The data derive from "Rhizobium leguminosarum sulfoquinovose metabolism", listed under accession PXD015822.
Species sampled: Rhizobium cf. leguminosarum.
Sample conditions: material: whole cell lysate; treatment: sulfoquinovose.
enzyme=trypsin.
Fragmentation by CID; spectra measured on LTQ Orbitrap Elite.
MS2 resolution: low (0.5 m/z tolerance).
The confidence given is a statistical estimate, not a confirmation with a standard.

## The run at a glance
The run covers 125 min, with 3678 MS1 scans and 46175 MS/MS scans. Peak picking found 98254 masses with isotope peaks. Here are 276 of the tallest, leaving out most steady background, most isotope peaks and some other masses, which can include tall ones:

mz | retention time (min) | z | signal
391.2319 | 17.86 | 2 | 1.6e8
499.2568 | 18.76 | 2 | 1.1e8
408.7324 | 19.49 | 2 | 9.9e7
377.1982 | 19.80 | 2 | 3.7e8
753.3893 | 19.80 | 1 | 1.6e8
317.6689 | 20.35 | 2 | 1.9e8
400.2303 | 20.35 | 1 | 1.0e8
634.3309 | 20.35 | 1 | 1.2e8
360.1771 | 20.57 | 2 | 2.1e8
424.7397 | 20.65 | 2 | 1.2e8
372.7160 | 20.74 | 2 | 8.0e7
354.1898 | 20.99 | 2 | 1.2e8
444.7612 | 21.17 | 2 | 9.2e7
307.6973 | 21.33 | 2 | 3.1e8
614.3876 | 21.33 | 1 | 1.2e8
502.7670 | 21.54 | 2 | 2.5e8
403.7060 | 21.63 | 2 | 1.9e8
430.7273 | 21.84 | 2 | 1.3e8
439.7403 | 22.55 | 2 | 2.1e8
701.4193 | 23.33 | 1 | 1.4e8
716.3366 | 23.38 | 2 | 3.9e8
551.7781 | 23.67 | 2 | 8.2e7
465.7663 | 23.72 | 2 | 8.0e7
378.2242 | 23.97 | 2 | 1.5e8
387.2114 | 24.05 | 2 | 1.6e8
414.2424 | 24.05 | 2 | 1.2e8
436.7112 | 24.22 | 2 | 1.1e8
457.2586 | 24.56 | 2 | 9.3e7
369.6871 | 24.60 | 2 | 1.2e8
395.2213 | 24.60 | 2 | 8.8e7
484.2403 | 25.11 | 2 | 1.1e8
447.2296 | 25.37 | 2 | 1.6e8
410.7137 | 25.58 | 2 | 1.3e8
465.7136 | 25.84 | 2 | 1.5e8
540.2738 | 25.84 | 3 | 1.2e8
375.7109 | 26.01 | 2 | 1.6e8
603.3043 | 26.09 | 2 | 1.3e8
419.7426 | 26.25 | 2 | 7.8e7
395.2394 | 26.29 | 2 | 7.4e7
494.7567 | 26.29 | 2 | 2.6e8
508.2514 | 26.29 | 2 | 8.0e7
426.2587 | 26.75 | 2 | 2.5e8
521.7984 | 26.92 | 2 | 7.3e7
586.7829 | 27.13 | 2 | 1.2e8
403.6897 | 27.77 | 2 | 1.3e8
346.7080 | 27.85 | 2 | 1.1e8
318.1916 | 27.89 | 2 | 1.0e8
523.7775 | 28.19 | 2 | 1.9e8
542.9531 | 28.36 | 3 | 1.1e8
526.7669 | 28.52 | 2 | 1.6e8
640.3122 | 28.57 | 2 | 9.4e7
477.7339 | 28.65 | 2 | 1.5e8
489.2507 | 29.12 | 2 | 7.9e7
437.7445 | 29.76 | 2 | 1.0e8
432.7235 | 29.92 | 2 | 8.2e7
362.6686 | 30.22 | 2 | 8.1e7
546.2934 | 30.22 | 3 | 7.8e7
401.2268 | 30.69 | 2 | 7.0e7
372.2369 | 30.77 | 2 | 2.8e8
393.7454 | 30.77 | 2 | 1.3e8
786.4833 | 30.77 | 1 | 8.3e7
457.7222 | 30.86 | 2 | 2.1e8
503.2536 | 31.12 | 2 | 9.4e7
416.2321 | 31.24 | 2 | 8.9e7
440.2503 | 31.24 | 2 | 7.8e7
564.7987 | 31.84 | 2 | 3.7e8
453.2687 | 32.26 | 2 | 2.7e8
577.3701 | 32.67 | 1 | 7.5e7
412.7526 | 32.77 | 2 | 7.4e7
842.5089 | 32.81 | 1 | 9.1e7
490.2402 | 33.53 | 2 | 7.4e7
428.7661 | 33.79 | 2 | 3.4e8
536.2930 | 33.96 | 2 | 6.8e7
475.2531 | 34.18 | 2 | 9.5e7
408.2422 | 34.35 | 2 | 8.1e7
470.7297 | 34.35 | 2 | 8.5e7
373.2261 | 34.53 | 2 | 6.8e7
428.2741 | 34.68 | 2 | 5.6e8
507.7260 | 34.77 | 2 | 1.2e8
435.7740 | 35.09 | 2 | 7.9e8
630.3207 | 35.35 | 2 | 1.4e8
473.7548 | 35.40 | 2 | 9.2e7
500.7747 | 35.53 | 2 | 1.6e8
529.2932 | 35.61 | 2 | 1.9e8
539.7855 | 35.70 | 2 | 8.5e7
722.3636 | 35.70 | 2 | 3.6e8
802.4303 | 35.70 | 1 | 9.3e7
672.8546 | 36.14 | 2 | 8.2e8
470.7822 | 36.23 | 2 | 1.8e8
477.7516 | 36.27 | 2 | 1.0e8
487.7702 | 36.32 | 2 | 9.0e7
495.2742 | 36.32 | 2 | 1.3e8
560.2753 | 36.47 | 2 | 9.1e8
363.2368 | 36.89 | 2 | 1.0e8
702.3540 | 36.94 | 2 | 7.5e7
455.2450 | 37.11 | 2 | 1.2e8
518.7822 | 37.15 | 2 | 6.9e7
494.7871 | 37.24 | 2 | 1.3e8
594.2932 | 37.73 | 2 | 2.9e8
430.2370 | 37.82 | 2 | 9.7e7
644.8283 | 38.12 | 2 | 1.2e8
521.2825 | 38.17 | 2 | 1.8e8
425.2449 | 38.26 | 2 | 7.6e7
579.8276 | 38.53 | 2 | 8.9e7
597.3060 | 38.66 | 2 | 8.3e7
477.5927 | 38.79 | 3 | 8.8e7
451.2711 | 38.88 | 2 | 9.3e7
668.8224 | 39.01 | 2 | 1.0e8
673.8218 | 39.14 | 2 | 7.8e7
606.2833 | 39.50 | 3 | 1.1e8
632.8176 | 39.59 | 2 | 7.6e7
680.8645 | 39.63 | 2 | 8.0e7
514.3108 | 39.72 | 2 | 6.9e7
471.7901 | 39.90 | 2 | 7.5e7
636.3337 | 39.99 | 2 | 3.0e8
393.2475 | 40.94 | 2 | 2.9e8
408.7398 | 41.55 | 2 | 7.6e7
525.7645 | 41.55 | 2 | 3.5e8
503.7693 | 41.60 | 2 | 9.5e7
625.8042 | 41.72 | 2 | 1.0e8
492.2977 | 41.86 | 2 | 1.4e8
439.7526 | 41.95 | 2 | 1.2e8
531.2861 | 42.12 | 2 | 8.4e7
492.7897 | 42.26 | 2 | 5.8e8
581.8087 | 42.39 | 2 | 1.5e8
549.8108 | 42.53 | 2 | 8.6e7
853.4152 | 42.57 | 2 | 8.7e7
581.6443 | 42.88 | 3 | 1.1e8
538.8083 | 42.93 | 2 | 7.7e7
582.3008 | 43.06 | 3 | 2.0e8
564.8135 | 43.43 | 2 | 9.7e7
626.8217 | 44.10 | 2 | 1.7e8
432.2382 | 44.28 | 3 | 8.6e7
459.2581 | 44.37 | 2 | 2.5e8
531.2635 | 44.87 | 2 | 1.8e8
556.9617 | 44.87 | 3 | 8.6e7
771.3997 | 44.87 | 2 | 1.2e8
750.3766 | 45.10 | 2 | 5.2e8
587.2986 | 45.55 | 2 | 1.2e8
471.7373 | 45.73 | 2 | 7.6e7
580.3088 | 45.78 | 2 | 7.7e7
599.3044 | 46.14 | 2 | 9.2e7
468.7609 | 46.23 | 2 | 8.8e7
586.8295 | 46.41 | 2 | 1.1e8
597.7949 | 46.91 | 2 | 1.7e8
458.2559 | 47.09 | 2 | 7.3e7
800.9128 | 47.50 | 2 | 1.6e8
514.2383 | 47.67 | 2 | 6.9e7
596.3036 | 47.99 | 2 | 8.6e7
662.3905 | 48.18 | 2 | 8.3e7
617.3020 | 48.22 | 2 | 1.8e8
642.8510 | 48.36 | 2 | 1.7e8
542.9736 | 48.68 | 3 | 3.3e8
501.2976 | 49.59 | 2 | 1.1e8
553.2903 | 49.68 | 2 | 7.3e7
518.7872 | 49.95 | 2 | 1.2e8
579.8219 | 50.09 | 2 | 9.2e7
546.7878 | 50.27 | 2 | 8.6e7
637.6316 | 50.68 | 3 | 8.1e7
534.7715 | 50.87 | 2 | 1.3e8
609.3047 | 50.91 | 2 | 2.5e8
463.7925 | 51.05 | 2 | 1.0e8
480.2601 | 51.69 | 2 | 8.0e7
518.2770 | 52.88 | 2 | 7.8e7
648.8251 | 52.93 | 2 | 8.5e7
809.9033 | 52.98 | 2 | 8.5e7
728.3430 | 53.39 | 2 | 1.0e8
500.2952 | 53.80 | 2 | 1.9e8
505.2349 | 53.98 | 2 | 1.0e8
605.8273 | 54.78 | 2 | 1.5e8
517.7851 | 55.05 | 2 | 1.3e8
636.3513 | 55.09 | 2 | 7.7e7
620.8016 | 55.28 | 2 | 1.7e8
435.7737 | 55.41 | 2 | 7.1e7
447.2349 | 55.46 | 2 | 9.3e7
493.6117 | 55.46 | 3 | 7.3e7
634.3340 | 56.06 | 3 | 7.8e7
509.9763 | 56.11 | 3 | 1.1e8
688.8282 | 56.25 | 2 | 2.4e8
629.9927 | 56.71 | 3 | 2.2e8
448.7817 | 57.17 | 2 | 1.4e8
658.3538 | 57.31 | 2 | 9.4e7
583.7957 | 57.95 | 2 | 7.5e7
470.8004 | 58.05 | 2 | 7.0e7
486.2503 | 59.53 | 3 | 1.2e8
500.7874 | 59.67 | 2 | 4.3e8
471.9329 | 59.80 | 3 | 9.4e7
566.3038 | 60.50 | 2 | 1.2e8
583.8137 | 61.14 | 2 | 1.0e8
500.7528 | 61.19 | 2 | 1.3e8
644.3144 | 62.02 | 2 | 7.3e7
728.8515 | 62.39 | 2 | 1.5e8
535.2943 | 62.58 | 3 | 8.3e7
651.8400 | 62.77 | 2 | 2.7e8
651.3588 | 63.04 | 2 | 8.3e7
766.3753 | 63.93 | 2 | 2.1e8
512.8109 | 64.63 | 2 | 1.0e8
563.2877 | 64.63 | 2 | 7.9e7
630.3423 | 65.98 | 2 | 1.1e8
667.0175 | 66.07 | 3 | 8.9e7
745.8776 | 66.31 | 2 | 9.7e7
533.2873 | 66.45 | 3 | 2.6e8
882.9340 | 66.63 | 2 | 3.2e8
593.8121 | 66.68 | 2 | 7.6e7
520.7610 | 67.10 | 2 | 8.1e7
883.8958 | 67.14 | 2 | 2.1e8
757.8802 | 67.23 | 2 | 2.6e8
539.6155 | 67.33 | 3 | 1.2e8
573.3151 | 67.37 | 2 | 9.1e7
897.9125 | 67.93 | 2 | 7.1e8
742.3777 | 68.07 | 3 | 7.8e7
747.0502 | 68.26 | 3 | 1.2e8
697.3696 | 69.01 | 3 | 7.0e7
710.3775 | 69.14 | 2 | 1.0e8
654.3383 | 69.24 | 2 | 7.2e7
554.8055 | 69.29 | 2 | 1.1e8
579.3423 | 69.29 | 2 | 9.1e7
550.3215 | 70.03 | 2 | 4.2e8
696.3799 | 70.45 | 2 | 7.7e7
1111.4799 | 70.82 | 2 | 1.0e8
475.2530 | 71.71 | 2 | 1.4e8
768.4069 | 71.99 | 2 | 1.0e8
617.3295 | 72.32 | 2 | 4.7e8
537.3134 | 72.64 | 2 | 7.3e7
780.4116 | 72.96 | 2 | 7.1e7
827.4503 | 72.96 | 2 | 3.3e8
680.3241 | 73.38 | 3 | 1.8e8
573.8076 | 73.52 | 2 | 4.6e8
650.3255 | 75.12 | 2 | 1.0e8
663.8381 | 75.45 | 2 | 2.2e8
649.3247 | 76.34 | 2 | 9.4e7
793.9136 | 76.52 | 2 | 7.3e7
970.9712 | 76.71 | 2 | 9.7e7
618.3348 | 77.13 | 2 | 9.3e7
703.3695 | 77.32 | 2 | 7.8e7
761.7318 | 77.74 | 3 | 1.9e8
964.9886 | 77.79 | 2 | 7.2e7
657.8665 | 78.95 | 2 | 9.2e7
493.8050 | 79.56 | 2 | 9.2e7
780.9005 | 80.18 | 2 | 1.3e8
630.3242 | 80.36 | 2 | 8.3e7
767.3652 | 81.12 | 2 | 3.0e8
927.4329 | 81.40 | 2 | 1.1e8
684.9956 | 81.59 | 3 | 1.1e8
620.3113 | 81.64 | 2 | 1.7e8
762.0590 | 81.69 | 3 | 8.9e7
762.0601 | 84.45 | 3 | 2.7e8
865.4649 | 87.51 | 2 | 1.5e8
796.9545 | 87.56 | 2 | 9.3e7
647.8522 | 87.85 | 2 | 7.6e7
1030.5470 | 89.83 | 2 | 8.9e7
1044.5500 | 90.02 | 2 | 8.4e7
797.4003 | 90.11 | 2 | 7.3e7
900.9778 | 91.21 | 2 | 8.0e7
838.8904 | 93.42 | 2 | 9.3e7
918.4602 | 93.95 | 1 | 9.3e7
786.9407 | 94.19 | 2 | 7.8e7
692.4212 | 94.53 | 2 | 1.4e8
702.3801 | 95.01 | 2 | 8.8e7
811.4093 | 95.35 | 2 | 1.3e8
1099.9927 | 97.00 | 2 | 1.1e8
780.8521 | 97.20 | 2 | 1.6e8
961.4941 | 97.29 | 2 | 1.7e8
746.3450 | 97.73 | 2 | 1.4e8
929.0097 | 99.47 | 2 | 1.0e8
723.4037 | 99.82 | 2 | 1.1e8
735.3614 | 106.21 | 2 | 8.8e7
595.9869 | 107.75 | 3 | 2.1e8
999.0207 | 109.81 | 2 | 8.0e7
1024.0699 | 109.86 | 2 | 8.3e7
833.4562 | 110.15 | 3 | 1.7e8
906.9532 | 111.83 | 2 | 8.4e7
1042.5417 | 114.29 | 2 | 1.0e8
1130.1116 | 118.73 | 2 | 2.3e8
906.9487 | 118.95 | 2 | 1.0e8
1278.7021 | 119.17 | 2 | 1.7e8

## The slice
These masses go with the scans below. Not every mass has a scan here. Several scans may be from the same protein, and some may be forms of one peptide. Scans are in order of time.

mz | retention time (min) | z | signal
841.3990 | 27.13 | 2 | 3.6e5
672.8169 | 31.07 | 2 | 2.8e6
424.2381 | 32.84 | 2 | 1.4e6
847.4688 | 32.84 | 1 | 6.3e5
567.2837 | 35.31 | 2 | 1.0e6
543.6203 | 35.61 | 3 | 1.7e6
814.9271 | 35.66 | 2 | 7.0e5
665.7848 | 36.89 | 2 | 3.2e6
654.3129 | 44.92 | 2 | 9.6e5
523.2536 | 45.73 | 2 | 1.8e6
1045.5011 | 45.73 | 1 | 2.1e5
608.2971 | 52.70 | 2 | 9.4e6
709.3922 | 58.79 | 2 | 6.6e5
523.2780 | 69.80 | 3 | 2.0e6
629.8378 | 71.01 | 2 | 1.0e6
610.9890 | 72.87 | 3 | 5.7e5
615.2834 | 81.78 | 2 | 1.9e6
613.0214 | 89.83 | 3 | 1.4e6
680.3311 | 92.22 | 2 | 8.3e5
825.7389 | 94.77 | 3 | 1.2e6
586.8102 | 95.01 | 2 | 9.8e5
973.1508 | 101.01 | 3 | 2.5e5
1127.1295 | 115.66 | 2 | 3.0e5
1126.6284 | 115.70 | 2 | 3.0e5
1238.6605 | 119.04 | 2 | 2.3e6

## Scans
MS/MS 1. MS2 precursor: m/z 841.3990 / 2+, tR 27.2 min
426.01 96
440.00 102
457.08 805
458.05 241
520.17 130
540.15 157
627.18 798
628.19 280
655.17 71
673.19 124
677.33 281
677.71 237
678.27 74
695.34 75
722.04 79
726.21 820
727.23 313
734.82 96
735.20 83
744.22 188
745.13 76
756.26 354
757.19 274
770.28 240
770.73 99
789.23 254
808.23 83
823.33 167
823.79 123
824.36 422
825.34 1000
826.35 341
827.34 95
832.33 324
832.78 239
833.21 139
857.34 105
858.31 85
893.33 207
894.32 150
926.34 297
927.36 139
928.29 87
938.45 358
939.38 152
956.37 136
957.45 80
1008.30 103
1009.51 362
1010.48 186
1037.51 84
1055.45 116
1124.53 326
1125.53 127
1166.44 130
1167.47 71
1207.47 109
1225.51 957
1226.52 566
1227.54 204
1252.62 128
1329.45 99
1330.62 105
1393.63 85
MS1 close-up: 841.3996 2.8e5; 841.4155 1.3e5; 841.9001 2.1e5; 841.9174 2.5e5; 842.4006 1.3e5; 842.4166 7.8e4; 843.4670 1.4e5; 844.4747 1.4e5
Ion assignments: 457.08 y4, 458.05 y4 isotope, 540.15 y10(2+), 722.04 y13(2+), 756.26 y7, 789.23 b8, 832.33 precursor-H2O(2+), 893.33 y8, 894.32 y8 isotope, 926.34 b9, 927.36 b9 isotope, 1008.30 y9, 1166.44 y11, 1167.47 y11 isotope, 1207.47 b12-H2O, 1225.51 b12, 1226.52 b12 isotope, 1329.45 y12, 1393.63 b14
Putative peptide: APAIYSADHPSDPANR
Reliability: 0.50
Close rivals: APALYSADHPSDPANR, probability 0.50
I/L variants: identical fragment masses.

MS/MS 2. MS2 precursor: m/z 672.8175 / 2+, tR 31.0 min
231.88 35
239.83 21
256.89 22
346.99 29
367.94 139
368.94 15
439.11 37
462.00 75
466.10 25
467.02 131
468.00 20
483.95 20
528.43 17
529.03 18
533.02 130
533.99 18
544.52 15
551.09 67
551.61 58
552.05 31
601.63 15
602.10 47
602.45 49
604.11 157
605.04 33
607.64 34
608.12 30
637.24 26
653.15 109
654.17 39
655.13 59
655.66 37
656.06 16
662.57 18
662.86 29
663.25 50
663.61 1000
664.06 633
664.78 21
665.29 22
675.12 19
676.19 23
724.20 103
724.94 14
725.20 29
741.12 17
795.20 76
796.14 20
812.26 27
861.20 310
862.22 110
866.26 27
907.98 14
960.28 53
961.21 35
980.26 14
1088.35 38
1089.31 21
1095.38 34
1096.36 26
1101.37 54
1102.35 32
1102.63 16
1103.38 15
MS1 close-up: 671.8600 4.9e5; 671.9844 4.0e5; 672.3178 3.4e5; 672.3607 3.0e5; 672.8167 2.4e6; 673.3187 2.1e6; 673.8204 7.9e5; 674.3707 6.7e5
Ion assignments: 231.88 y2, 256.89 b2, 346.99 y3, 367.94 b3-NH3, 368.94 b3-NH3 isotope, 462.00 y4, 466.10 b4-H2O, 467.02 b4-NH3, 468.00 b4-NH3 isotope, 483.95 b4, 533.02 y5, 533.99 y5 isotope, 604.11 y6, 605.04 y6 isotope, 653.15 b5-NH3, 654.17 b5-NH3 isotope, 663.61 precursor-H2O(2+), 724.20 b6-NH3, 795.20 b7-NH3, 796.14 b7-NH3 isotope, 812.26 b7, 861.20 y8, 862.22 y8 isotope, 866.26 b8-NH3, 960.28 y9, 961.21 y9 isotope, 980.26 b9-H2O, 1088.35 y10, 1089.31 y10 isotope, 1095.38 b10-H2O
Putative peptide: QQQVWAAADDGR
Reliability: 0.99
Close rivals: none

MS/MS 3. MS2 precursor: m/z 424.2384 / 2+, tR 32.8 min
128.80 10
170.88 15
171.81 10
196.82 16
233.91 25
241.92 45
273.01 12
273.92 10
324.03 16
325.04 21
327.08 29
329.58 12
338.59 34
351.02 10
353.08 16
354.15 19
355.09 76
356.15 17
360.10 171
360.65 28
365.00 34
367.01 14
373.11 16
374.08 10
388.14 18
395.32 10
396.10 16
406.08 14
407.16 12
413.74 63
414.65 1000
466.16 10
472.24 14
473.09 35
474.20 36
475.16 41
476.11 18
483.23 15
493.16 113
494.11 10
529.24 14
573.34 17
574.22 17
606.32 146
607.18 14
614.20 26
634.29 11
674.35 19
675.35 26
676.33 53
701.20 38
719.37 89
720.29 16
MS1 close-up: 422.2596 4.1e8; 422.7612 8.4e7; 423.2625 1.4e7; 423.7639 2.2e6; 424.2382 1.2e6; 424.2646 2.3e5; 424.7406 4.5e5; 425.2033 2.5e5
Ion assignments: 233.91 y2, 241.92 b3, 327.08 a4, 355.09 b4, 356.15 b4 isotope, 360.10 y6(2+), 365.00 y3, 475.16 y4-H2O, 493.16 y4, 494.11 y4 isotope, 606.32 y5, 607.18 y5 isotope, 614.20 b6, 719.37 y6, 720.29 y6 isotope
Putative peptide: GALLQMSK
Reliability: 0.99
Close rivals: none

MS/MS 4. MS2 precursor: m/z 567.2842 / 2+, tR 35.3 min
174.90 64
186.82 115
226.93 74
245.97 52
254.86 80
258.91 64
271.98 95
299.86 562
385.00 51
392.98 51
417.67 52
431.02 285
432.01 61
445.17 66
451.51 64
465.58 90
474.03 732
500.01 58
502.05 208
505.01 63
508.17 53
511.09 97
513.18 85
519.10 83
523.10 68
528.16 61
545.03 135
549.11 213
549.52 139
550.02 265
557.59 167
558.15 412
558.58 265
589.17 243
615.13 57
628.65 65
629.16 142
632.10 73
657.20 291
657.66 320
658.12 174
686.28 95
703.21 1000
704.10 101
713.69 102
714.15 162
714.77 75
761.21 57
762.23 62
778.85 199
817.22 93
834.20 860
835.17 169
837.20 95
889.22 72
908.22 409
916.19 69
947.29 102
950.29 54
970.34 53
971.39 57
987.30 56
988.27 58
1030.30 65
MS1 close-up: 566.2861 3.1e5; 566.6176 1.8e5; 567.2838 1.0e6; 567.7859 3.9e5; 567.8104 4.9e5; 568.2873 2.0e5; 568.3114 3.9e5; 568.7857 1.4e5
Ion assignments: 186.82 b2, 271.98 a3, 299.86 b3, 417.67 y9(2+), 431.02 b4, 432.01 b4 isotope, 445.17 y5, 474.03 y10(2+), 502.05 y6, 528.16 b5-NH3, 545.03 b5, 558.15 precursor-H2O(2+), 589.17 y7, 615.13 b6-NH3, 632.10 b6, 703.21 y8, 704.10 y8 isotope, 817.22 y9-NH3, 834.20 y9, 835.17 y9 isotope, 916.19 b10, 947.29 y10, 970.34 b11-NH3, 987.30 b11
Putative peptide: DALMNSGGGLAK
Reliability: 0.99
Close rivals: none

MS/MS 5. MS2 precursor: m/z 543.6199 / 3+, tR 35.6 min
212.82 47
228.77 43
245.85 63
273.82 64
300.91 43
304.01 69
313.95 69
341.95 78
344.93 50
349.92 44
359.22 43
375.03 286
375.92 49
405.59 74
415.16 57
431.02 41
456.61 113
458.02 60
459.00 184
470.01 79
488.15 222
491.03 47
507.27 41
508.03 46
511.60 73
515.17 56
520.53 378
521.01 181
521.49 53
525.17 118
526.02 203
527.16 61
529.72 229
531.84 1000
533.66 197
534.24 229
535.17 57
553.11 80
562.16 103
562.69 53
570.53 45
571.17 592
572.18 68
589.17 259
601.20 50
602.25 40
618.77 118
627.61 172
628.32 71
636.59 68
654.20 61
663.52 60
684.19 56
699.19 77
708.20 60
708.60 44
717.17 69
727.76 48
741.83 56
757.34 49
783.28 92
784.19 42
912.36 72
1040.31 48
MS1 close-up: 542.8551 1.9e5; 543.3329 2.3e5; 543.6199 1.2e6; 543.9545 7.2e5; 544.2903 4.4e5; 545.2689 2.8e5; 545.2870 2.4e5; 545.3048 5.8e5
Ion assignments: 304.01 y2, 375.03 y3, 375.92 y3 isotope, 456.61 b8(2+), 488.15 y4, 520.53 b9(2+), 529.72 y9(2+), 562.16 b10-H2O(2+), 571.17 b10(2+) or b5, 589.17 y5, 618.77 b11-H2O(2+), 627.61 b11(2+) or y11-H2O(2+), 717.17 y6, 727.76 b13(2+), 783.28 b7, 784.19 b7 isotope, 912.36 b8
Putative peptide: KVETLPDEQTLAER
Reliability: 0.99
Close rivals: none

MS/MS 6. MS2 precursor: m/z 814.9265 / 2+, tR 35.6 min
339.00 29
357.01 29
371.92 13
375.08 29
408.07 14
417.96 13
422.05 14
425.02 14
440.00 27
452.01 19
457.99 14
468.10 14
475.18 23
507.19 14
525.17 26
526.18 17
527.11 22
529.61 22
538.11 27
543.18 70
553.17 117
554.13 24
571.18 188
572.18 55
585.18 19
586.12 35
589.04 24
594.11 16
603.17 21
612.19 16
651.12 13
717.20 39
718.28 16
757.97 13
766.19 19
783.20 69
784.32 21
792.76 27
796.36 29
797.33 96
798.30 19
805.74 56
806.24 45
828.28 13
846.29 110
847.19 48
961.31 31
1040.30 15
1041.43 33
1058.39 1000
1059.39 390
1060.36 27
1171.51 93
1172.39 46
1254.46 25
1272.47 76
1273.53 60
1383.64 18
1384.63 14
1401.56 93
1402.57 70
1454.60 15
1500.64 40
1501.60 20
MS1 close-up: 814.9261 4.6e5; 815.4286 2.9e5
Same neutral mass as scan 5, in a different charge state and at about the same time. Recurring here: scan 5's b7, y3, y6 and y9(2+).
Ion assignments: 339.00 b3-H2O, 375.08 y3, 440.00 b4-H2O, 529.61 y9(2+), 543.18 a5, 553.17 b5-H2O, 571.18 b5, 586.12 y10(2+), 717.20 y6, 718.28 y6 isotope, 783.20 b7, 784.32 b7 isotope, 846.29 y7, 847.19 y7 isotope, 961.31 y8, 1041.43 y9-NH3, 1058.39 y9, 1059.39 y9 isotope, 1171.51 y10, 1172.39 y10 isotope, 1272.47 y11, 1273.53 y11 isotope, 1401.56 y12, 1402.57 y12 isotope, 1454.60 b13, 1500.64 y13, 1501.60 y13 isotope
Putative peptide: KVETLPDEQTLAER
Reliability: 0.99
Close rivals: none

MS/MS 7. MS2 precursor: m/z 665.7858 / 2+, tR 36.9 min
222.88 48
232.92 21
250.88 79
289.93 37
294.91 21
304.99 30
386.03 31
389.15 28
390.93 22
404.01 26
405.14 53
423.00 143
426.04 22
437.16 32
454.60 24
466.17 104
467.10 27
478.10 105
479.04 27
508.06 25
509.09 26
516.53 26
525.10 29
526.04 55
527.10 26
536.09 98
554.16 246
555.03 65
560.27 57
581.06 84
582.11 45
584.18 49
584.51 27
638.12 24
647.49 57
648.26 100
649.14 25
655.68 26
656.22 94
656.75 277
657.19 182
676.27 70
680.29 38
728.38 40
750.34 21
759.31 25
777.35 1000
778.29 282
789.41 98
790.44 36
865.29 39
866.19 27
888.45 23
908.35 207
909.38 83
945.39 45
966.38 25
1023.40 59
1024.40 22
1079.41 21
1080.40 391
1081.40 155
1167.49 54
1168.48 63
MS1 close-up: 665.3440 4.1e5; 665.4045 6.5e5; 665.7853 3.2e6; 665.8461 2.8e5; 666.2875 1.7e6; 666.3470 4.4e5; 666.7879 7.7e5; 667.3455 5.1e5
Ion assignments: 389.15 y7(2+), 405.14 b4-H2O, 423.00 b4, 466.17 y4, 467.10 y4 isotope, 526.04 a5, 536.09 b5-H2O, 554.16 b5, 555.03 b5 isotope, 581.06 y5, 584.18 y11(2+), 656.75 precursor-H2O(2+), 680.29 y6, 750.34 b7, 759.31 y7-H2O, 777.35 y7, 778.29 y7 isotope, 865.29 b8, 866.19 b8 isotope, 908.35 y8, 909.38 y8 isotope, 966.38 b9, 1023.40 y9, 1024.40 y9 isotope, 1079.41 b10-H2O, 1080.40 y10, 1081.40 y10 isotope, 1167.49 y11
Putative peptide: YSGDMPVDTMSK
Reliability: 0.99
Close rivals: none

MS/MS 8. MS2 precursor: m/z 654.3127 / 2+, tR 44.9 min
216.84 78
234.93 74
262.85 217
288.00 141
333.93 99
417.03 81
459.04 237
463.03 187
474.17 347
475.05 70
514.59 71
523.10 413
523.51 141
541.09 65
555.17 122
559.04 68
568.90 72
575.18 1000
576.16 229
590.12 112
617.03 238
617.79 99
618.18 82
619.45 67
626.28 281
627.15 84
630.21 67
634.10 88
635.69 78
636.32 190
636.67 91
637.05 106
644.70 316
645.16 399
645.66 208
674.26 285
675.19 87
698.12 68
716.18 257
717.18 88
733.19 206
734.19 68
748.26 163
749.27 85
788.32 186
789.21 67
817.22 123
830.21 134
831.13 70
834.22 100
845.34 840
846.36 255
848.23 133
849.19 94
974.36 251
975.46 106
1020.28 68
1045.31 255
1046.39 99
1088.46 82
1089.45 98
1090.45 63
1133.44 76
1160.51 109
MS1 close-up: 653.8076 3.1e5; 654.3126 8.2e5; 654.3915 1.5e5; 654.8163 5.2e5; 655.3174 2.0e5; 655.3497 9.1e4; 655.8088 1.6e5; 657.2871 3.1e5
Ion assignments: 234.93 a2, 262.85 b2, 288.00 y2, 333.93 b3, 417.03 y3, 463.03 b4, 474.17 y4, 475.05 y4 isotope, 523.10 y10(2+), 575.18 y5, 576.16 y5 isotope, 617.03 b6-NH3, 634.10 b6, 645.16 precursor-H2O(2+), 674.26 y6, 675.19 y6 isotope, 716.18 b7-NH3, 717.18 b7-NH3 isotope, 733.19 b7, 734.19 b7 isotope, 788.32 y7, 789.21 y7 isotope, 817.22 b8-NH3, 834.22 b8, 845.34 y8, 846.36 y8 isotope, 974.36 y9, 975.46 y9 isotope, 1020.28 b10, 1045.31 y10, 1046.39 y10 isotope, 1133.44 b11, 1160.51 y11
Putative peptide: FDAEGNVTGELR
Reliability: 0.99
Close rivals: none

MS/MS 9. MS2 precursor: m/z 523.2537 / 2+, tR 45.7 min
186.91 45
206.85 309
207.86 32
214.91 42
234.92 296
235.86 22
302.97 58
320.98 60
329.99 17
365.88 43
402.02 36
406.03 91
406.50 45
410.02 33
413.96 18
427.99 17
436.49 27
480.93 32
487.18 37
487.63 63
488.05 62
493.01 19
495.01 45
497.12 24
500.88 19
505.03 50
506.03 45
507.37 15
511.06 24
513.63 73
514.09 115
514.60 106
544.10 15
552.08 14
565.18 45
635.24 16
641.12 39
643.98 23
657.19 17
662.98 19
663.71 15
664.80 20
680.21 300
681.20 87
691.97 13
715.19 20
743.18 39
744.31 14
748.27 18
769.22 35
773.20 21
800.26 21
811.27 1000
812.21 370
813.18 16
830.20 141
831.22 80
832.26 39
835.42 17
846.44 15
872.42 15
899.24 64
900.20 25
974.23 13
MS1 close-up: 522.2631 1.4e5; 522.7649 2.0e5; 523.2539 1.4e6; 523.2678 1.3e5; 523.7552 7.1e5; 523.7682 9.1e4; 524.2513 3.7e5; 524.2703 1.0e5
Ion assignments: 206.85 a2, 234.92 b2, 302.97 y3, 365.88 b3, 406.03 y7(2+), 480.93 b4, 487.63 y8(2+), 514.09 precursor-H2O(2+), 565.18 y5, 643.98 b5, 680.21 y6, 681.20 y6 isotope, 715.19 a6, 743.18 b6, 744.31 b6 isotope, 800.26 b7, 811.27 y7, 812.21 y7 isotope, 899.24 b8, 900.20 b8 isotope
Putative peptide: AYMDYVGVK
Reliability: 0.99
Close rivals: none

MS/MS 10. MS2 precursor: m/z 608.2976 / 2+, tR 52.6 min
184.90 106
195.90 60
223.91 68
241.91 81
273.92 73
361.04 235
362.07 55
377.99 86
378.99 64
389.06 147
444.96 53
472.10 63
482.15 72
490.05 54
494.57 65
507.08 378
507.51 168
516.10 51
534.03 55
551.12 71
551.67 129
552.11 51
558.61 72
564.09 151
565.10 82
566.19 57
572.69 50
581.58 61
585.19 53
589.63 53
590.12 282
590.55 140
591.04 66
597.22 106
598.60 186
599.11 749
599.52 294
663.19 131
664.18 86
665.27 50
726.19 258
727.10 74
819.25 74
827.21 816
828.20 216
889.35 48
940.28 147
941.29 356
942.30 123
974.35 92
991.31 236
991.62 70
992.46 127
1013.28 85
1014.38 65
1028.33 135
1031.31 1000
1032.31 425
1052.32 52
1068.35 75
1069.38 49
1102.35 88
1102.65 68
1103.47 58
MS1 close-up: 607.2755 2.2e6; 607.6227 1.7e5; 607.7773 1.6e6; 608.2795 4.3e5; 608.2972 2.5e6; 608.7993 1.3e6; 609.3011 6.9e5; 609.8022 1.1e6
Ion assignments: 184.90 b2, 223.91 b3-H2O, 241.91 b3, 361.04 a4, 377.99 y3-NH3, 389.06 b4, 472.10 b5-H2O, 482.15 y4, 490.05 b5, 507.08 y9-H2O(2+), 516.10 y9(2+), 551.67 y10(2+), 597.22 y5, 599.11 precursor-H2O(2+), 726.19 y6, 727.10 y6 isotope, 827.21 y7, 828.20 y7 isotope, 940.28 a9, 974.35 y8, 1013.28 y9-H2O, 1031.31 y9, 1032.31 y9 isotope, 1069.38 b10, 1102.35 y10
Putative peptide: LAGFTEDSFTK
Reliability: 0.99
Close rivals: none

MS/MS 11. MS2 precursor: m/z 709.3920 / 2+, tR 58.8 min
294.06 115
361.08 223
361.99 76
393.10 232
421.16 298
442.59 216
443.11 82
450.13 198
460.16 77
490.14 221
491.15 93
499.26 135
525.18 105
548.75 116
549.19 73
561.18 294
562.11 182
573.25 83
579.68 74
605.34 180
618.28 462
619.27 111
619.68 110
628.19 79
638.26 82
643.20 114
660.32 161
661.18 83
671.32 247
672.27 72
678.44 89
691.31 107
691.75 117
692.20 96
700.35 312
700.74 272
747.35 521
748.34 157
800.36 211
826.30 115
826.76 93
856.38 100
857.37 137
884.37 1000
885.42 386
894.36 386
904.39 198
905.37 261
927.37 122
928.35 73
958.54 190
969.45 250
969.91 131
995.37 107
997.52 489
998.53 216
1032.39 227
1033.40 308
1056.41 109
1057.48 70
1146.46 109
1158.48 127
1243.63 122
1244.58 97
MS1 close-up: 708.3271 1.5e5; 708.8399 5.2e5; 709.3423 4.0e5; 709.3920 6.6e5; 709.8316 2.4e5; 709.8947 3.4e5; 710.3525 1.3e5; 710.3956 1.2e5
Ion assignments: 294.06 a3, 393.10 a4, 421.16 b4, 460.16 y4, 499.26 y9(2+), 548.75 y10(2+), 561.18 y5, 605.34 y11(2+), 618.28 y6, 619.27 y6 isotope, 671.32 b6, 672.27 b6 isotope, 700.35 precursor-H2O(2+), 747.35 y7, 748.34 y7 isotope, 800.36 b7, 857.37 b8, 884.37 y8, 885.42 y8 isotope, 958.54 b9, 997.52 y9, 998.53 y9 isotope, 1243.63 b12, 1244.58 b12 isotope
Putative peptide: (pyro)-QPLVLHEGTSVVR
Reliability: 0.99
Close rivals: none

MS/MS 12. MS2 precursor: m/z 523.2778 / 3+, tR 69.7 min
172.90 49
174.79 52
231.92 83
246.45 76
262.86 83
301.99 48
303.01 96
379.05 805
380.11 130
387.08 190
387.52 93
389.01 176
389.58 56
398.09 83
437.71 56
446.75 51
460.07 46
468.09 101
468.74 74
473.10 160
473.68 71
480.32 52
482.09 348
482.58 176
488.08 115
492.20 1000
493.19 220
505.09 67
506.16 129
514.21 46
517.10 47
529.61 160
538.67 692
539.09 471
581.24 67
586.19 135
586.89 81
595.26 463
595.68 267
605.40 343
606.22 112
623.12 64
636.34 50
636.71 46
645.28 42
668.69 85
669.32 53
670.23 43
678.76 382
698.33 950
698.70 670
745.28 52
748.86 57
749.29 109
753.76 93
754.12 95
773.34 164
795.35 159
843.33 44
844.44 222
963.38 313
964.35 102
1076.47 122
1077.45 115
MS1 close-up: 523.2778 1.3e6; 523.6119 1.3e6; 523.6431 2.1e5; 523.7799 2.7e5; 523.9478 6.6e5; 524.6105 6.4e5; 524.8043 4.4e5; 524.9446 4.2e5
Ion assignments: 172.90 b2, 231.92 y2, 379.05 y3, 380.11 y3 isotope, 387.08 y7(2+), 398.09 b8(2+), 437.71 b9-H2O(2+), 446.75 b9(2+), 473.10 b10-H2O(2+), 482.09 b10(2+), 492.20 y4, 493.19 y4 isotope, 529.61 b11-H2O(2+), 538.67 b11(2+), 586.19 b12-H2O(2+), 595.26 b12(2+), 605.40 y5 or y11(2+), 668.69 b13(2+), 698.33 y13(2+), 749.29 y14(2+), 773.34 y7, 795.35 b8, 963.38 b10, 964.35 b10 isotope, 1076.47 b11
Putative peptide: ATGEAHLDPAILFGR
Reliability: 0.99
Close rivals: none

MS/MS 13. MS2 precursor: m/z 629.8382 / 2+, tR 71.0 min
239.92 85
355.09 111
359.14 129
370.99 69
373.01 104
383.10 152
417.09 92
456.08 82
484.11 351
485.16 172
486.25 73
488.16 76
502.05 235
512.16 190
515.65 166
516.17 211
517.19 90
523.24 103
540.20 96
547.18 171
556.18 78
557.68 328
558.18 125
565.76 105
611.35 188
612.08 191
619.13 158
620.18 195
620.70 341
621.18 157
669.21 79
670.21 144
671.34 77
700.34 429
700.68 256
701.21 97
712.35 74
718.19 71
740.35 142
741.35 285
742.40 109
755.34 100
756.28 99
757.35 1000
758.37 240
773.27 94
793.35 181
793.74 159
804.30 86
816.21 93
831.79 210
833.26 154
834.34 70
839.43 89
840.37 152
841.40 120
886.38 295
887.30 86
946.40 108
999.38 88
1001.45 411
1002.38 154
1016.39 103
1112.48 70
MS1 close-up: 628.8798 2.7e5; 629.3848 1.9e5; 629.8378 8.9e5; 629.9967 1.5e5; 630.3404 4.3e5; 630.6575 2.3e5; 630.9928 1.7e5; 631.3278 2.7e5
Ion assignments: 355.09 b4-H2O, 359.14 y3, 373.01 b4, 484.11 b5-H2O, 502.05 b5, 547.18 y5, 557.68 y10(2+), 620.70 precursor-H2O(2+), 712.35 b7, 740.35 y7-NH3, 757.35 y7, 758.37 y7 isotope, 886.38 y8, 887.30 y8 isotope, 999.38 b10, 1001.45 y9, 1002.38 y9 isotope, 1112.48 b11
Putative peptide: GSIDEPIGMVLK
Reliability: 0.99
Close rivals: none

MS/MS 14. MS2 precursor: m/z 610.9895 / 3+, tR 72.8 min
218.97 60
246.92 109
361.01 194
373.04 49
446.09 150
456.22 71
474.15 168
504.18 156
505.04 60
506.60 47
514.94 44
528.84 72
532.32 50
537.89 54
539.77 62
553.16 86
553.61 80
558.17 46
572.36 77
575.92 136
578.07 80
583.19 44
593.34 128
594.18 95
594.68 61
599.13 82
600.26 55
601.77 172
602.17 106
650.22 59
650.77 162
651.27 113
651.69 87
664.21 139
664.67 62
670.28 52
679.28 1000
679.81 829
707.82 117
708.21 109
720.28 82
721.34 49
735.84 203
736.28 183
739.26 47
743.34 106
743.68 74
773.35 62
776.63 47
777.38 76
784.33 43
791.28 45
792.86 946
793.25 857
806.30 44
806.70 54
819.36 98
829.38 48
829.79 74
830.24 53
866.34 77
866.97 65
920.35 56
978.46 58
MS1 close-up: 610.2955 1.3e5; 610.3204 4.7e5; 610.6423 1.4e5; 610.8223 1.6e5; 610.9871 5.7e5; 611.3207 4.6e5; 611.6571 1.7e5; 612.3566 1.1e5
Ion assignments: 218.97 a2, 246.92 b2, 361.01 b3, 373.04 y3, 446.09 a4, 456.22 b4-H2O, 474.15 b4, 504.18 y4, 505.04 y4 isotope, 578.07 y15(3+), 593.34 y10(2+), 650.77 y11(2+), 664.21 b12(2+), 679.28 y12(2+), 735.84 y13(2+), 792.86 y14(2+), 819.36 y7, 866.34 y15(2+)
Putative peptide: VFNIGDRPISDIMTPR
Reliability: 0.99
Close rivals: none

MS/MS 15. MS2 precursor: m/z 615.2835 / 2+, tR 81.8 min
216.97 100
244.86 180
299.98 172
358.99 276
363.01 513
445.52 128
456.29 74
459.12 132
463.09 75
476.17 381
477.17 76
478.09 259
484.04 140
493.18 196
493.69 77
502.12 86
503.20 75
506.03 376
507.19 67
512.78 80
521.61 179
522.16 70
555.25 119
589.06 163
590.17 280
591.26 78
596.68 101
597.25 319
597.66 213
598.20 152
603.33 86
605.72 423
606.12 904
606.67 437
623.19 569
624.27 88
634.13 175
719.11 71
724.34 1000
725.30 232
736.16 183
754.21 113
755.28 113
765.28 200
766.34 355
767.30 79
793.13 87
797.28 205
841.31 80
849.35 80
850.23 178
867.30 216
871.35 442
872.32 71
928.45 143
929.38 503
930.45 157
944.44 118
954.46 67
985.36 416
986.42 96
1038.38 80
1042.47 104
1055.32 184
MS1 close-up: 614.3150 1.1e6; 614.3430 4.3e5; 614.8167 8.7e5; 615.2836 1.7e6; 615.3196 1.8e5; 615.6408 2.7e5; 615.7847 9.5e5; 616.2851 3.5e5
Ion assignments: 216.97 a2, 244.86 b2, 358.99 b3, 363.01 y3, 459.12 y4-NH3, 476.17 y4, 477.17 y4 isotope, 478.09 a4, 493.18 y8(2+), 506.03 b4, 507.19 b4 isotope, 589.06 b5-H2O, 590.17 b5-NH3, 591.26 b5-NH3 isotope, 606.12 precursor-H2O(2+), 623.19 y5, 624.27 y5 isotope, 724.34 y6, 725.30 y6 isotope, 736.16 b6-H2O, 754.21 b6, 849.35 b7-H2O, 850.23 b7-NH3, 867.30 b7, 871.35 y7, 872.32 y7 isotope, 985.36 y8, 986.42 y8 isotope, 1038.38 b9-NH3, 1055.32 b9
Putative peptide: DENFTFLGMR
Reliability: 0.99
Close rivals: none

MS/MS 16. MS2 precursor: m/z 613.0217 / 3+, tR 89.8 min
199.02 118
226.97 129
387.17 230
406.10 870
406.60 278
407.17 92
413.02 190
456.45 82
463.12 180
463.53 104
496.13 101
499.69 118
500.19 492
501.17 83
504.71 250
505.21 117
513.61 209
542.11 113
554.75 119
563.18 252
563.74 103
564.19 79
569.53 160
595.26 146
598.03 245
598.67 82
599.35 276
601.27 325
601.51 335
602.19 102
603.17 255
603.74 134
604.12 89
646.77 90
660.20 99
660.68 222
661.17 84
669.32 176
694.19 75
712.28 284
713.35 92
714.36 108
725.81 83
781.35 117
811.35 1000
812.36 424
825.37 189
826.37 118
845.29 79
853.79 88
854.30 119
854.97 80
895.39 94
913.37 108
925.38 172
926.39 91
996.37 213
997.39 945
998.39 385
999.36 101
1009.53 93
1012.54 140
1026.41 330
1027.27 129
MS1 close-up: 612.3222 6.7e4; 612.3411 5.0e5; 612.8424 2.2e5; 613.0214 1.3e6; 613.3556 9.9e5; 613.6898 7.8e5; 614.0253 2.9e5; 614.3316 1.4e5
Ion assignments: 226.97 b2-NH3, 387.17 y3, 406.10 y7(2+), 500.19 y4, 501.17 y4 isotope, 504.71 b11-H2O(2+), 513.61 b11(2+), 542.11 b6, 563.18 y10(2+), 599.35 y5, 660.20 b14-H2O(2+), 669.32 b14(2+), 694.19 b8-H2O, 712.28 b8, 713.35 b8 isotope, 714.36 y6, 725.81 b15(2+), 811.35 y7, 812.36 y7 isotope, 825.37 b9, 826.37 b9 isotope, 925.38 y8, 926.39 y8 isotope, 1012.54 y9, 1026.41 b11, 1027.27 b11 isotope
Putative peptide: DKGAGLGILSNPDVLVLR
Reliability: 0.99
Close rivals: none

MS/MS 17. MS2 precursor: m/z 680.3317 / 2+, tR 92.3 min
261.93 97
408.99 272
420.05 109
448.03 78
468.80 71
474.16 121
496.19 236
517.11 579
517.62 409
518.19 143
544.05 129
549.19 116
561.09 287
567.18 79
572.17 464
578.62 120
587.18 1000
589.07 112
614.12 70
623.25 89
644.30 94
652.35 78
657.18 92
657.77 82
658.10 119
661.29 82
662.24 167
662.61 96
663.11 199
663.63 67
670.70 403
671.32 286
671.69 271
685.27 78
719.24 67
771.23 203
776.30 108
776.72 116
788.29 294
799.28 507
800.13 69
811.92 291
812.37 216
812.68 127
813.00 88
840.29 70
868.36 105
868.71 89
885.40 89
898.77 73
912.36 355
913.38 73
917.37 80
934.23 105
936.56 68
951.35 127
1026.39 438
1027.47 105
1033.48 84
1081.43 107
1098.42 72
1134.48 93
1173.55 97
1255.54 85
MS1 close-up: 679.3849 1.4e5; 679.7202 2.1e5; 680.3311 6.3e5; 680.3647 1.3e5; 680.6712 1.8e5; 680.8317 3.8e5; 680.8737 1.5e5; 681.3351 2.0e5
Ion assignments: 261.93 y2, 408.99 y3, 420.05 a4, 448.03 b4, 544.05 b5-NH3, 561.09 b5, 572.17 y4, 587.18 y9(2+), 657.18 b6-H2O, 658.10 b6-NH3, 671.32 precursor-H2O(2+), 685.27 y5, 771.23 b7-NH3, 788.29 b7, 799.28 y6, 800.13 y6 isotope, 912.36 y7, 913.38 y7 isotope, 934.23 b8-NH3, 951.35 b8, 1026.39 y8, 1027.47 y8 isotope, 1081.43 b9-NH3, 1098.42 b9, 1173.55 y9
Putative peptide: DAFNLNIYFDK
Reliability: 0.99
Close rivals: none

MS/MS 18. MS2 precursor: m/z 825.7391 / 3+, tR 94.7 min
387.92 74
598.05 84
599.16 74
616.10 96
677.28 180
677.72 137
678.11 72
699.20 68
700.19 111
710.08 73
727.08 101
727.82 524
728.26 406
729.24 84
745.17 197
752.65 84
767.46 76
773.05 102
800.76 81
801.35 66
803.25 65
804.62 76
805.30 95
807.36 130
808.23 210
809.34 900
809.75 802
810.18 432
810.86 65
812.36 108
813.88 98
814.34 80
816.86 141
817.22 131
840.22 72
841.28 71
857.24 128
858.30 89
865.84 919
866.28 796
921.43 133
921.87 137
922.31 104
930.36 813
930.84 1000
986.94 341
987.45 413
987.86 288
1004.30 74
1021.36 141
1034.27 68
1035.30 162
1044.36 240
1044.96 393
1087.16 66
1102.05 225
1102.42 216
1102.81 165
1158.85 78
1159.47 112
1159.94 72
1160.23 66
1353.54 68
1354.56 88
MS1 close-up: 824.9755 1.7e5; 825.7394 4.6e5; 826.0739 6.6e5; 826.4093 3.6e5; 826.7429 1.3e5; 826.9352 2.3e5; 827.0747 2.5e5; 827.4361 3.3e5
Ion assignments: 616.10 b6, 677.28 y13(2+), 699.20 y7, 727.82 y14(2+), 745.17 b7, 809.34 y15(2+), 812.36 y8, 865.84 y16(2+), 921.43 y17-H2O(2+), 930.84 y17(2+), 987.45 y18(2+), 1004.30 b9-NH3, 1021.36 b9, 1044.96 y19(2+), 1102.05 y20(2+), 1159.47 y21(2+), 1353.54 y13
Putative peptide: ASNDDLELYTPEMLALSAVHSAK
Reliability: 0.99
Close rivals: none

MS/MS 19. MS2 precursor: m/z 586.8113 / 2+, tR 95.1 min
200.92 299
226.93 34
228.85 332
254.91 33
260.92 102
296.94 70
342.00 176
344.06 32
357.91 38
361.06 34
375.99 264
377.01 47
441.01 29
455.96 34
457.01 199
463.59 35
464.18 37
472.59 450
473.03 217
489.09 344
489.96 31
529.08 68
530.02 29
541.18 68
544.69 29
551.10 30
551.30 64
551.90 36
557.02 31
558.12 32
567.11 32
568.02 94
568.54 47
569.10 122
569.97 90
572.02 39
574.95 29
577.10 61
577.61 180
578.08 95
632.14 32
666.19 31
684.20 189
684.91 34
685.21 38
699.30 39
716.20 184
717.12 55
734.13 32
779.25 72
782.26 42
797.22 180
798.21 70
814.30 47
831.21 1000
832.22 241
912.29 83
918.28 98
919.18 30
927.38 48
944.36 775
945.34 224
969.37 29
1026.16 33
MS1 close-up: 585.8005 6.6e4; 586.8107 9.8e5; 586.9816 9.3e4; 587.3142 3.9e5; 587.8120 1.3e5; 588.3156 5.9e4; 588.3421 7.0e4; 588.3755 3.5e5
Ion assignments: 200.92 a2, 228.85 b2, 260.92 y3, 342.00 b3, 357.91 y4-H2O, 375.99 y4, 377.01 y4 isotope, 457.01 b4, 472.59 y9(2+), 489.09 y5, 489.96 y5 isotope, 529.08 y10(2+), 567.11 b5-H2O, 568.02 b5-NH3, 577.61 precursor-H2O(2+), 666.19 b6-H2O, 684.20 b6, 716.20 y7, 717.12 y7 isotope, 779.25 b7-H2O, 797.22 b7, 798.21 b7 isotope, 814.30 y8-NH3, 831.21 y8, 832.22 y8 isotope, 912.29 b8, 927.38 y9-NH3, 944.36 y9, 945.34 y9 isotope, 969.37 b9
Putative peptide: DLLDQVLDGGK
Reliability: 0.99
Close rivals: none

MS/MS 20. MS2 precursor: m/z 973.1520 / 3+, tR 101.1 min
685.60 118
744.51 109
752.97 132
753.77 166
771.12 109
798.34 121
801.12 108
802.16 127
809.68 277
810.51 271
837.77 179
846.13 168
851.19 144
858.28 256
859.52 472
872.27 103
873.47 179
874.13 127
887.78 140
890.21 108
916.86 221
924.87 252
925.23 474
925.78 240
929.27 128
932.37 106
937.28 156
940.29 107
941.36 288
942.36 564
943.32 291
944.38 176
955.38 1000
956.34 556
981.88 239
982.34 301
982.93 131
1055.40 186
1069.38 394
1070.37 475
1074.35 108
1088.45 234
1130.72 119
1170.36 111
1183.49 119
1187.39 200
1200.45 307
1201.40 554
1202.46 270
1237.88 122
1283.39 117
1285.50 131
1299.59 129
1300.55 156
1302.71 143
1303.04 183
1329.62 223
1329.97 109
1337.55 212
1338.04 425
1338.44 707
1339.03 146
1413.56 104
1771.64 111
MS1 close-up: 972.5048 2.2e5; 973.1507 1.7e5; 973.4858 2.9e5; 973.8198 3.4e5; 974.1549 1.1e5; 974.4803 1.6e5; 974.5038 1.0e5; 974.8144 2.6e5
Ion assignments: 753.77 b14(2+), 771.12 y15(2+) or y7, 809.68 b15(2+), 858.28 y8, 859.52 b16(2+), 887.78 y17(2+), 925.23 b17(2+), 937.28 y18(2+) or y9-H2O, 955.38 y9, 956.34 y9 isotope, 982.34 b18(2+), 1069.38 y10, 1074.35 b20(2+), 1130.72 b21(2+), 1183.49 y11-NH3, 1187.39 b22(2+), 1200.45 y11, 1299.59 y12 or y25(2+), 1338.04 b25(2+)
Putative peptide: YRDDPSNPVVYAGAIVMNPSLLDDAPK
Reliability: 0.90
Close rivals: none

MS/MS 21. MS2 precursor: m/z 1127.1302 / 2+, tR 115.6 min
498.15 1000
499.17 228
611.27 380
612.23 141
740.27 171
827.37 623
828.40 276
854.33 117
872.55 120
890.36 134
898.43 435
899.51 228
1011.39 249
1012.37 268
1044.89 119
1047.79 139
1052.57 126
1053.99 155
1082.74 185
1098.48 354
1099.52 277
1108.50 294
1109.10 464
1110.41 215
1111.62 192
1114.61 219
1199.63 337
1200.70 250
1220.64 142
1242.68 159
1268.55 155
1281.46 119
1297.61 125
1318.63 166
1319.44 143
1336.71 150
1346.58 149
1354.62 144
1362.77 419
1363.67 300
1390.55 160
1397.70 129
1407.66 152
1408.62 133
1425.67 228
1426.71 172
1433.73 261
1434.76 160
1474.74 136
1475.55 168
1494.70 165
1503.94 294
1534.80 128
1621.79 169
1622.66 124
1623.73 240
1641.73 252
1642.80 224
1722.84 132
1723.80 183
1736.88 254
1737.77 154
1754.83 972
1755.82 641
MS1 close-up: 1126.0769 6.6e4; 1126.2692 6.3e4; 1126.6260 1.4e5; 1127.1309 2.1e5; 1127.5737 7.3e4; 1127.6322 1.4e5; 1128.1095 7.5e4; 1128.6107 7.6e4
Ion assignments: 498.15 y4, 499.17 y4 isotope, 611.27 y5, 612.23 y5 isotope, 740.27 y6, 827.37 y7, 828.40 y7 isotope, 890.36 b9, 898.43 y8, 899.51 y8 isotope, 1098.48 y10, 1099.52 y10 isotope, 1199.63 y11, 1200.70 y11 isotope, 1336.71 b13-H2O, 1354.62 b13, 1362.77 y12, 1363.67 y12 isotope, 1397.70 a14, 1407.66 b14-H2O, 1408.62 b14-H2O isotope, 1425.67 b14, 1426.71 b14 isotope, 1433.73 y13, 1434.76 y13 isotope, 1494.70 b15-H2O, 1534.80 y14, 1621.79 y15, 1622.66 y15 isotope, 1623.73 b16-H2O, 1641.73 b16, 1642.80 b16 isotope, 1722.84 y16, 1736.88 b17-H2O, 1737.77 b17-H2O isotope, 1754.83 b17, 1755.82 b17 isotope
Putative peptide: IVGLFTSTAYTSLASEIPLLR selected as M+1
Reliability: 0.99
Close rivals: none

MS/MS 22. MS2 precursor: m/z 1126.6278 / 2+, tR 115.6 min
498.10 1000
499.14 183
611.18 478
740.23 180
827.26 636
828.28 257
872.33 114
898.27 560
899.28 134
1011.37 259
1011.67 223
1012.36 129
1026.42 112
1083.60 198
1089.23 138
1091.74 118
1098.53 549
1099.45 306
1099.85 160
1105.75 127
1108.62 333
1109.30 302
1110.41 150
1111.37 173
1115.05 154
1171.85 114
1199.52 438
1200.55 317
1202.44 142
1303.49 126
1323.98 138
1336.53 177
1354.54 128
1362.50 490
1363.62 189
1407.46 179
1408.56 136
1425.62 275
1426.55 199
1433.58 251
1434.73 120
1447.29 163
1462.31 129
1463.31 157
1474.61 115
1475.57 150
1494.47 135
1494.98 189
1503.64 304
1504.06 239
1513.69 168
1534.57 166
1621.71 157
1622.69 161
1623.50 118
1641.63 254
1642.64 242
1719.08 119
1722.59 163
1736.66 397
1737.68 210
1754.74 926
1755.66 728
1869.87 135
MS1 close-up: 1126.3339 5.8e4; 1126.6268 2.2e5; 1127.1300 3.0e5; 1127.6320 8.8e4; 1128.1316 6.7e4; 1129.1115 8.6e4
Ion assignments: 498.10 y4, 499.14 y4 isotope, 611.18 y5, 740.23 y6, 827.26 y7, 828.28 y7 isotope, 872.33 b9-H2O, 898.27 y8, 899.28 y8 isotope, 1011.37 y9, 1098.53 y10, 1099.45 y10 isotope, 1199.52 y11, 1200.55 y11 isotope, 1336.53 b13-H2O, 1354.54 b13, 1362.50 y12, 1363.62 y12 isotope, 1407.46 b14-H2O, 1408.56 b14-H2O isotope, 1425.62 b14, 1426.55 b14 isotope, 1433.58 y13, 1434.73 y13 isotope, 1534.57 y14, 1621.71 y15, 1622.69 y15 isotope, 1641.63 b16, 1642.64 b16 isotope, 1722.59 y16, 1736.66 b17-H2O, 1737.68 b17-H2O isotope, 1754.74 b17, 1755.66 b17 isotope, 1869.87 y17
Putative peptide: IVGLFTSTAYTSLASEIPLLR
Reliability: 0.99
Close rivals: none

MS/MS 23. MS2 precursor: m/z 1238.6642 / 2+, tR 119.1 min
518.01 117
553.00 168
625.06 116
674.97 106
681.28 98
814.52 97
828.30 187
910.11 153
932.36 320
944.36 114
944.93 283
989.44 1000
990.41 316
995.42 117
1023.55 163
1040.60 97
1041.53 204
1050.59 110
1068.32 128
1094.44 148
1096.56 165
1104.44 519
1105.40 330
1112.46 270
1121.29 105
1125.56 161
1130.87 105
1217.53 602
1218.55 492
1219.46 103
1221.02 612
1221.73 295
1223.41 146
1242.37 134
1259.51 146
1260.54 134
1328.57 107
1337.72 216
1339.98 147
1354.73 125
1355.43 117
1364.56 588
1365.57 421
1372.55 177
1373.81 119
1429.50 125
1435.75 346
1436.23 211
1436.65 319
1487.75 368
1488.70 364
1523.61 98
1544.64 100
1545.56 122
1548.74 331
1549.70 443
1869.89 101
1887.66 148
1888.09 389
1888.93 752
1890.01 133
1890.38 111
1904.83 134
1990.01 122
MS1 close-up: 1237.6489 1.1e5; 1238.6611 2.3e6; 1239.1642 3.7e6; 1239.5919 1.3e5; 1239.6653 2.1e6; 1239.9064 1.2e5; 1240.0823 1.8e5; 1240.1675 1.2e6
Ion assignments: 932.36 y8, 944.36 y17(2+), 989.44 y9, 990.41 y9 isotope, 1023.55 b10-H2O, 1041.53 b10, 1094.44 b11-H2O, 1104.44 y10, 1105.40 y10 isotope, 1112.46 b11, 1217.53 y11, 1218.55 y11 isotope, 1259.51 b12, 1260.54 b12 isotope, 1354.73 b13-H2O, 1364.56 y12, 1365.57 y12 isotope, 1372.55 b13, 1435.75 y13, 1487.75 b14, 1488.70 b14 isotope, 1544.64 b15, 1548.74 y14, 1869.89 y17-H2O, 1888.09 y17
Putative peptide: DAVTTTPEILAFLDGPDFLIVTK
Reliability: 0.90
Close rivals: none

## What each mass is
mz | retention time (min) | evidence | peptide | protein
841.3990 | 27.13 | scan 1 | APAIYSADHPSDPANR (I or L uncertain) | NAD-glutamate dehydrogenase (A0A7Y2R1Q6)
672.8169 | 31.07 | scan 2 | QQQVWAAADDGR | DsbA family protein (A0A7Y2R9I1)
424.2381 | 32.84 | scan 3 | GALLQMSK | DsbA family protein (A0A7Y2R9I1)
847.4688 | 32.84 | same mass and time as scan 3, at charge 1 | GALLQMSK | DsbA family protein (A0A7Y2R9I1)
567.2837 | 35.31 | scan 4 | DALMNSGGGLAK | Nucleotidyltransferase family protein (A0A444I4A1)
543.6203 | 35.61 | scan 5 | KVETLPDEQTLAER | a variant or close relative of NAD-glutamate dehydrogenase (A0A7Y2R1Q6)
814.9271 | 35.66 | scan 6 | KVETLPDEQTLAER | a variant or close relative of NAD-glutamate dehydrogenase (A0A7Y2R1Q6)
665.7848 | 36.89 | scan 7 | YSGDMPVDTMSK | DsbA family protein (A0A7Y2R9I1)
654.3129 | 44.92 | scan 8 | FDAEGNVTGELR | NAD-glutamate dehydrogenase (A0A7Y2R1Q6)
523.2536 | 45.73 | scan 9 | AYMDYVGVK | NAD-glutamate dehydrogenase (A0A7Y2R1Q6)
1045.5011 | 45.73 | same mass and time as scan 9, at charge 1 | AYMDYVGVK | NAD-glutamate dehydrogenase (A0A7Y2R1Q6)
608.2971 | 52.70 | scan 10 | LAGFTEDSFTK | DsbA family protein (A0A7Y2R9I1)
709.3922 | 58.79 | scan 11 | (pyro)-QPLVLHEGTSVVR | HlyC/CorC family transporter (A0ABD7PSK0)
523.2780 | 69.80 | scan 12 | ATGEAHLDPAILFGR | NAD-glutamate dehydrogenase (A0A7Y2R1Q6)
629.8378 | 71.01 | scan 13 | GSIDEPIGMVLK | HlyC/CorC family transporter (A0ABD7PSK0)
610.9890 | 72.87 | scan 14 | VFNIGDRPISDIMTPR | HlyC/CorC family transporter (A0ABD7PSK0)
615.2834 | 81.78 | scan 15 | DENFTFLGMR | NAD-glutamate dehydrogenase (A0A7Y2R1Q6)
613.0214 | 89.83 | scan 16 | DKGAGLGILSNPDVLVLR | NAD-glutamate dehydrogenase (A0A7Y2R1Q6)
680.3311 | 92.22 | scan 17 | DAFNLNIYFDK | Nucleotidyltransferase family protein (A0A444I4A1)
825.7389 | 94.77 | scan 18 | ASNDDLELYTPEMLALSAVHSAK | NAD-glutamate dehydrogenase (A0A7Y2R1Q6)
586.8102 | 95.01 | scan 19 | DLLDQVLDGGK | HlyC/CorC family transporter (A0ABD7PSK0)
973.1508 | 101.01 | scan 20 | YRDDPSNPVVYAGAIVMNPSLLDDAPK | Nucleotidyltransferase family protein (A0A444I4A1)
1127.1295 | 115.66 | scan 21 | IVGLFTSTAYTSLASEIPLLR selected as M+1 | a variant or close relative of NAD-glutamate dehydrogenase (A0A7Y2R1Q6)
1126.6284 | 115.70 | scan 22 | IVGLFTSTAYTSLASEIPLLR | a variant or close relative of NAD-glutamate dehydrogenase (A0A7Y2R1Q6)
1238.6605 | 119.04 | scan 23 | DAVTTTPEILAFLDGPDFLIVTK | NAD-glutamate dehydrogenase (A0A7Y2R1Q6)

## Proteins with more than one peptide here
- Scans 1, 5, 6, 8, 9, 12, 15, 16, 18, 21, 22 and 23: 10 peptides of NAD-glutamate dehydrogenase (HLI17_05275, A0A7Y2R1Q6, Rhizobium laguerreae) or of its close relatives.
- Scans 2, 3, 7 and 10: 4 peptides of DsbA family protein (HLI17_26805, A0A7Y2R9I1, Rhizobium laguerreae). These scans cover residues 174-204 and 241-252 of its 258 residues.
- Scans 4, 17 and 20: 3 peptides of Nucleotidyltransferase family protein (EHI47_10345, A0A444I4A1, Rhizobium leguminosarum). These scans cover residues 82-93 and 167-204 of its 243 residues.
- Scans 11, 13, 14 and 19: 4 peptides of HlyC/CorC family transporter (ELI19_13530, A0ABD7PSK0, Rhizobium leguminosarum). These scans cover residues 218-233, 265-276, 278-288 and 297-309 of its 443 residues.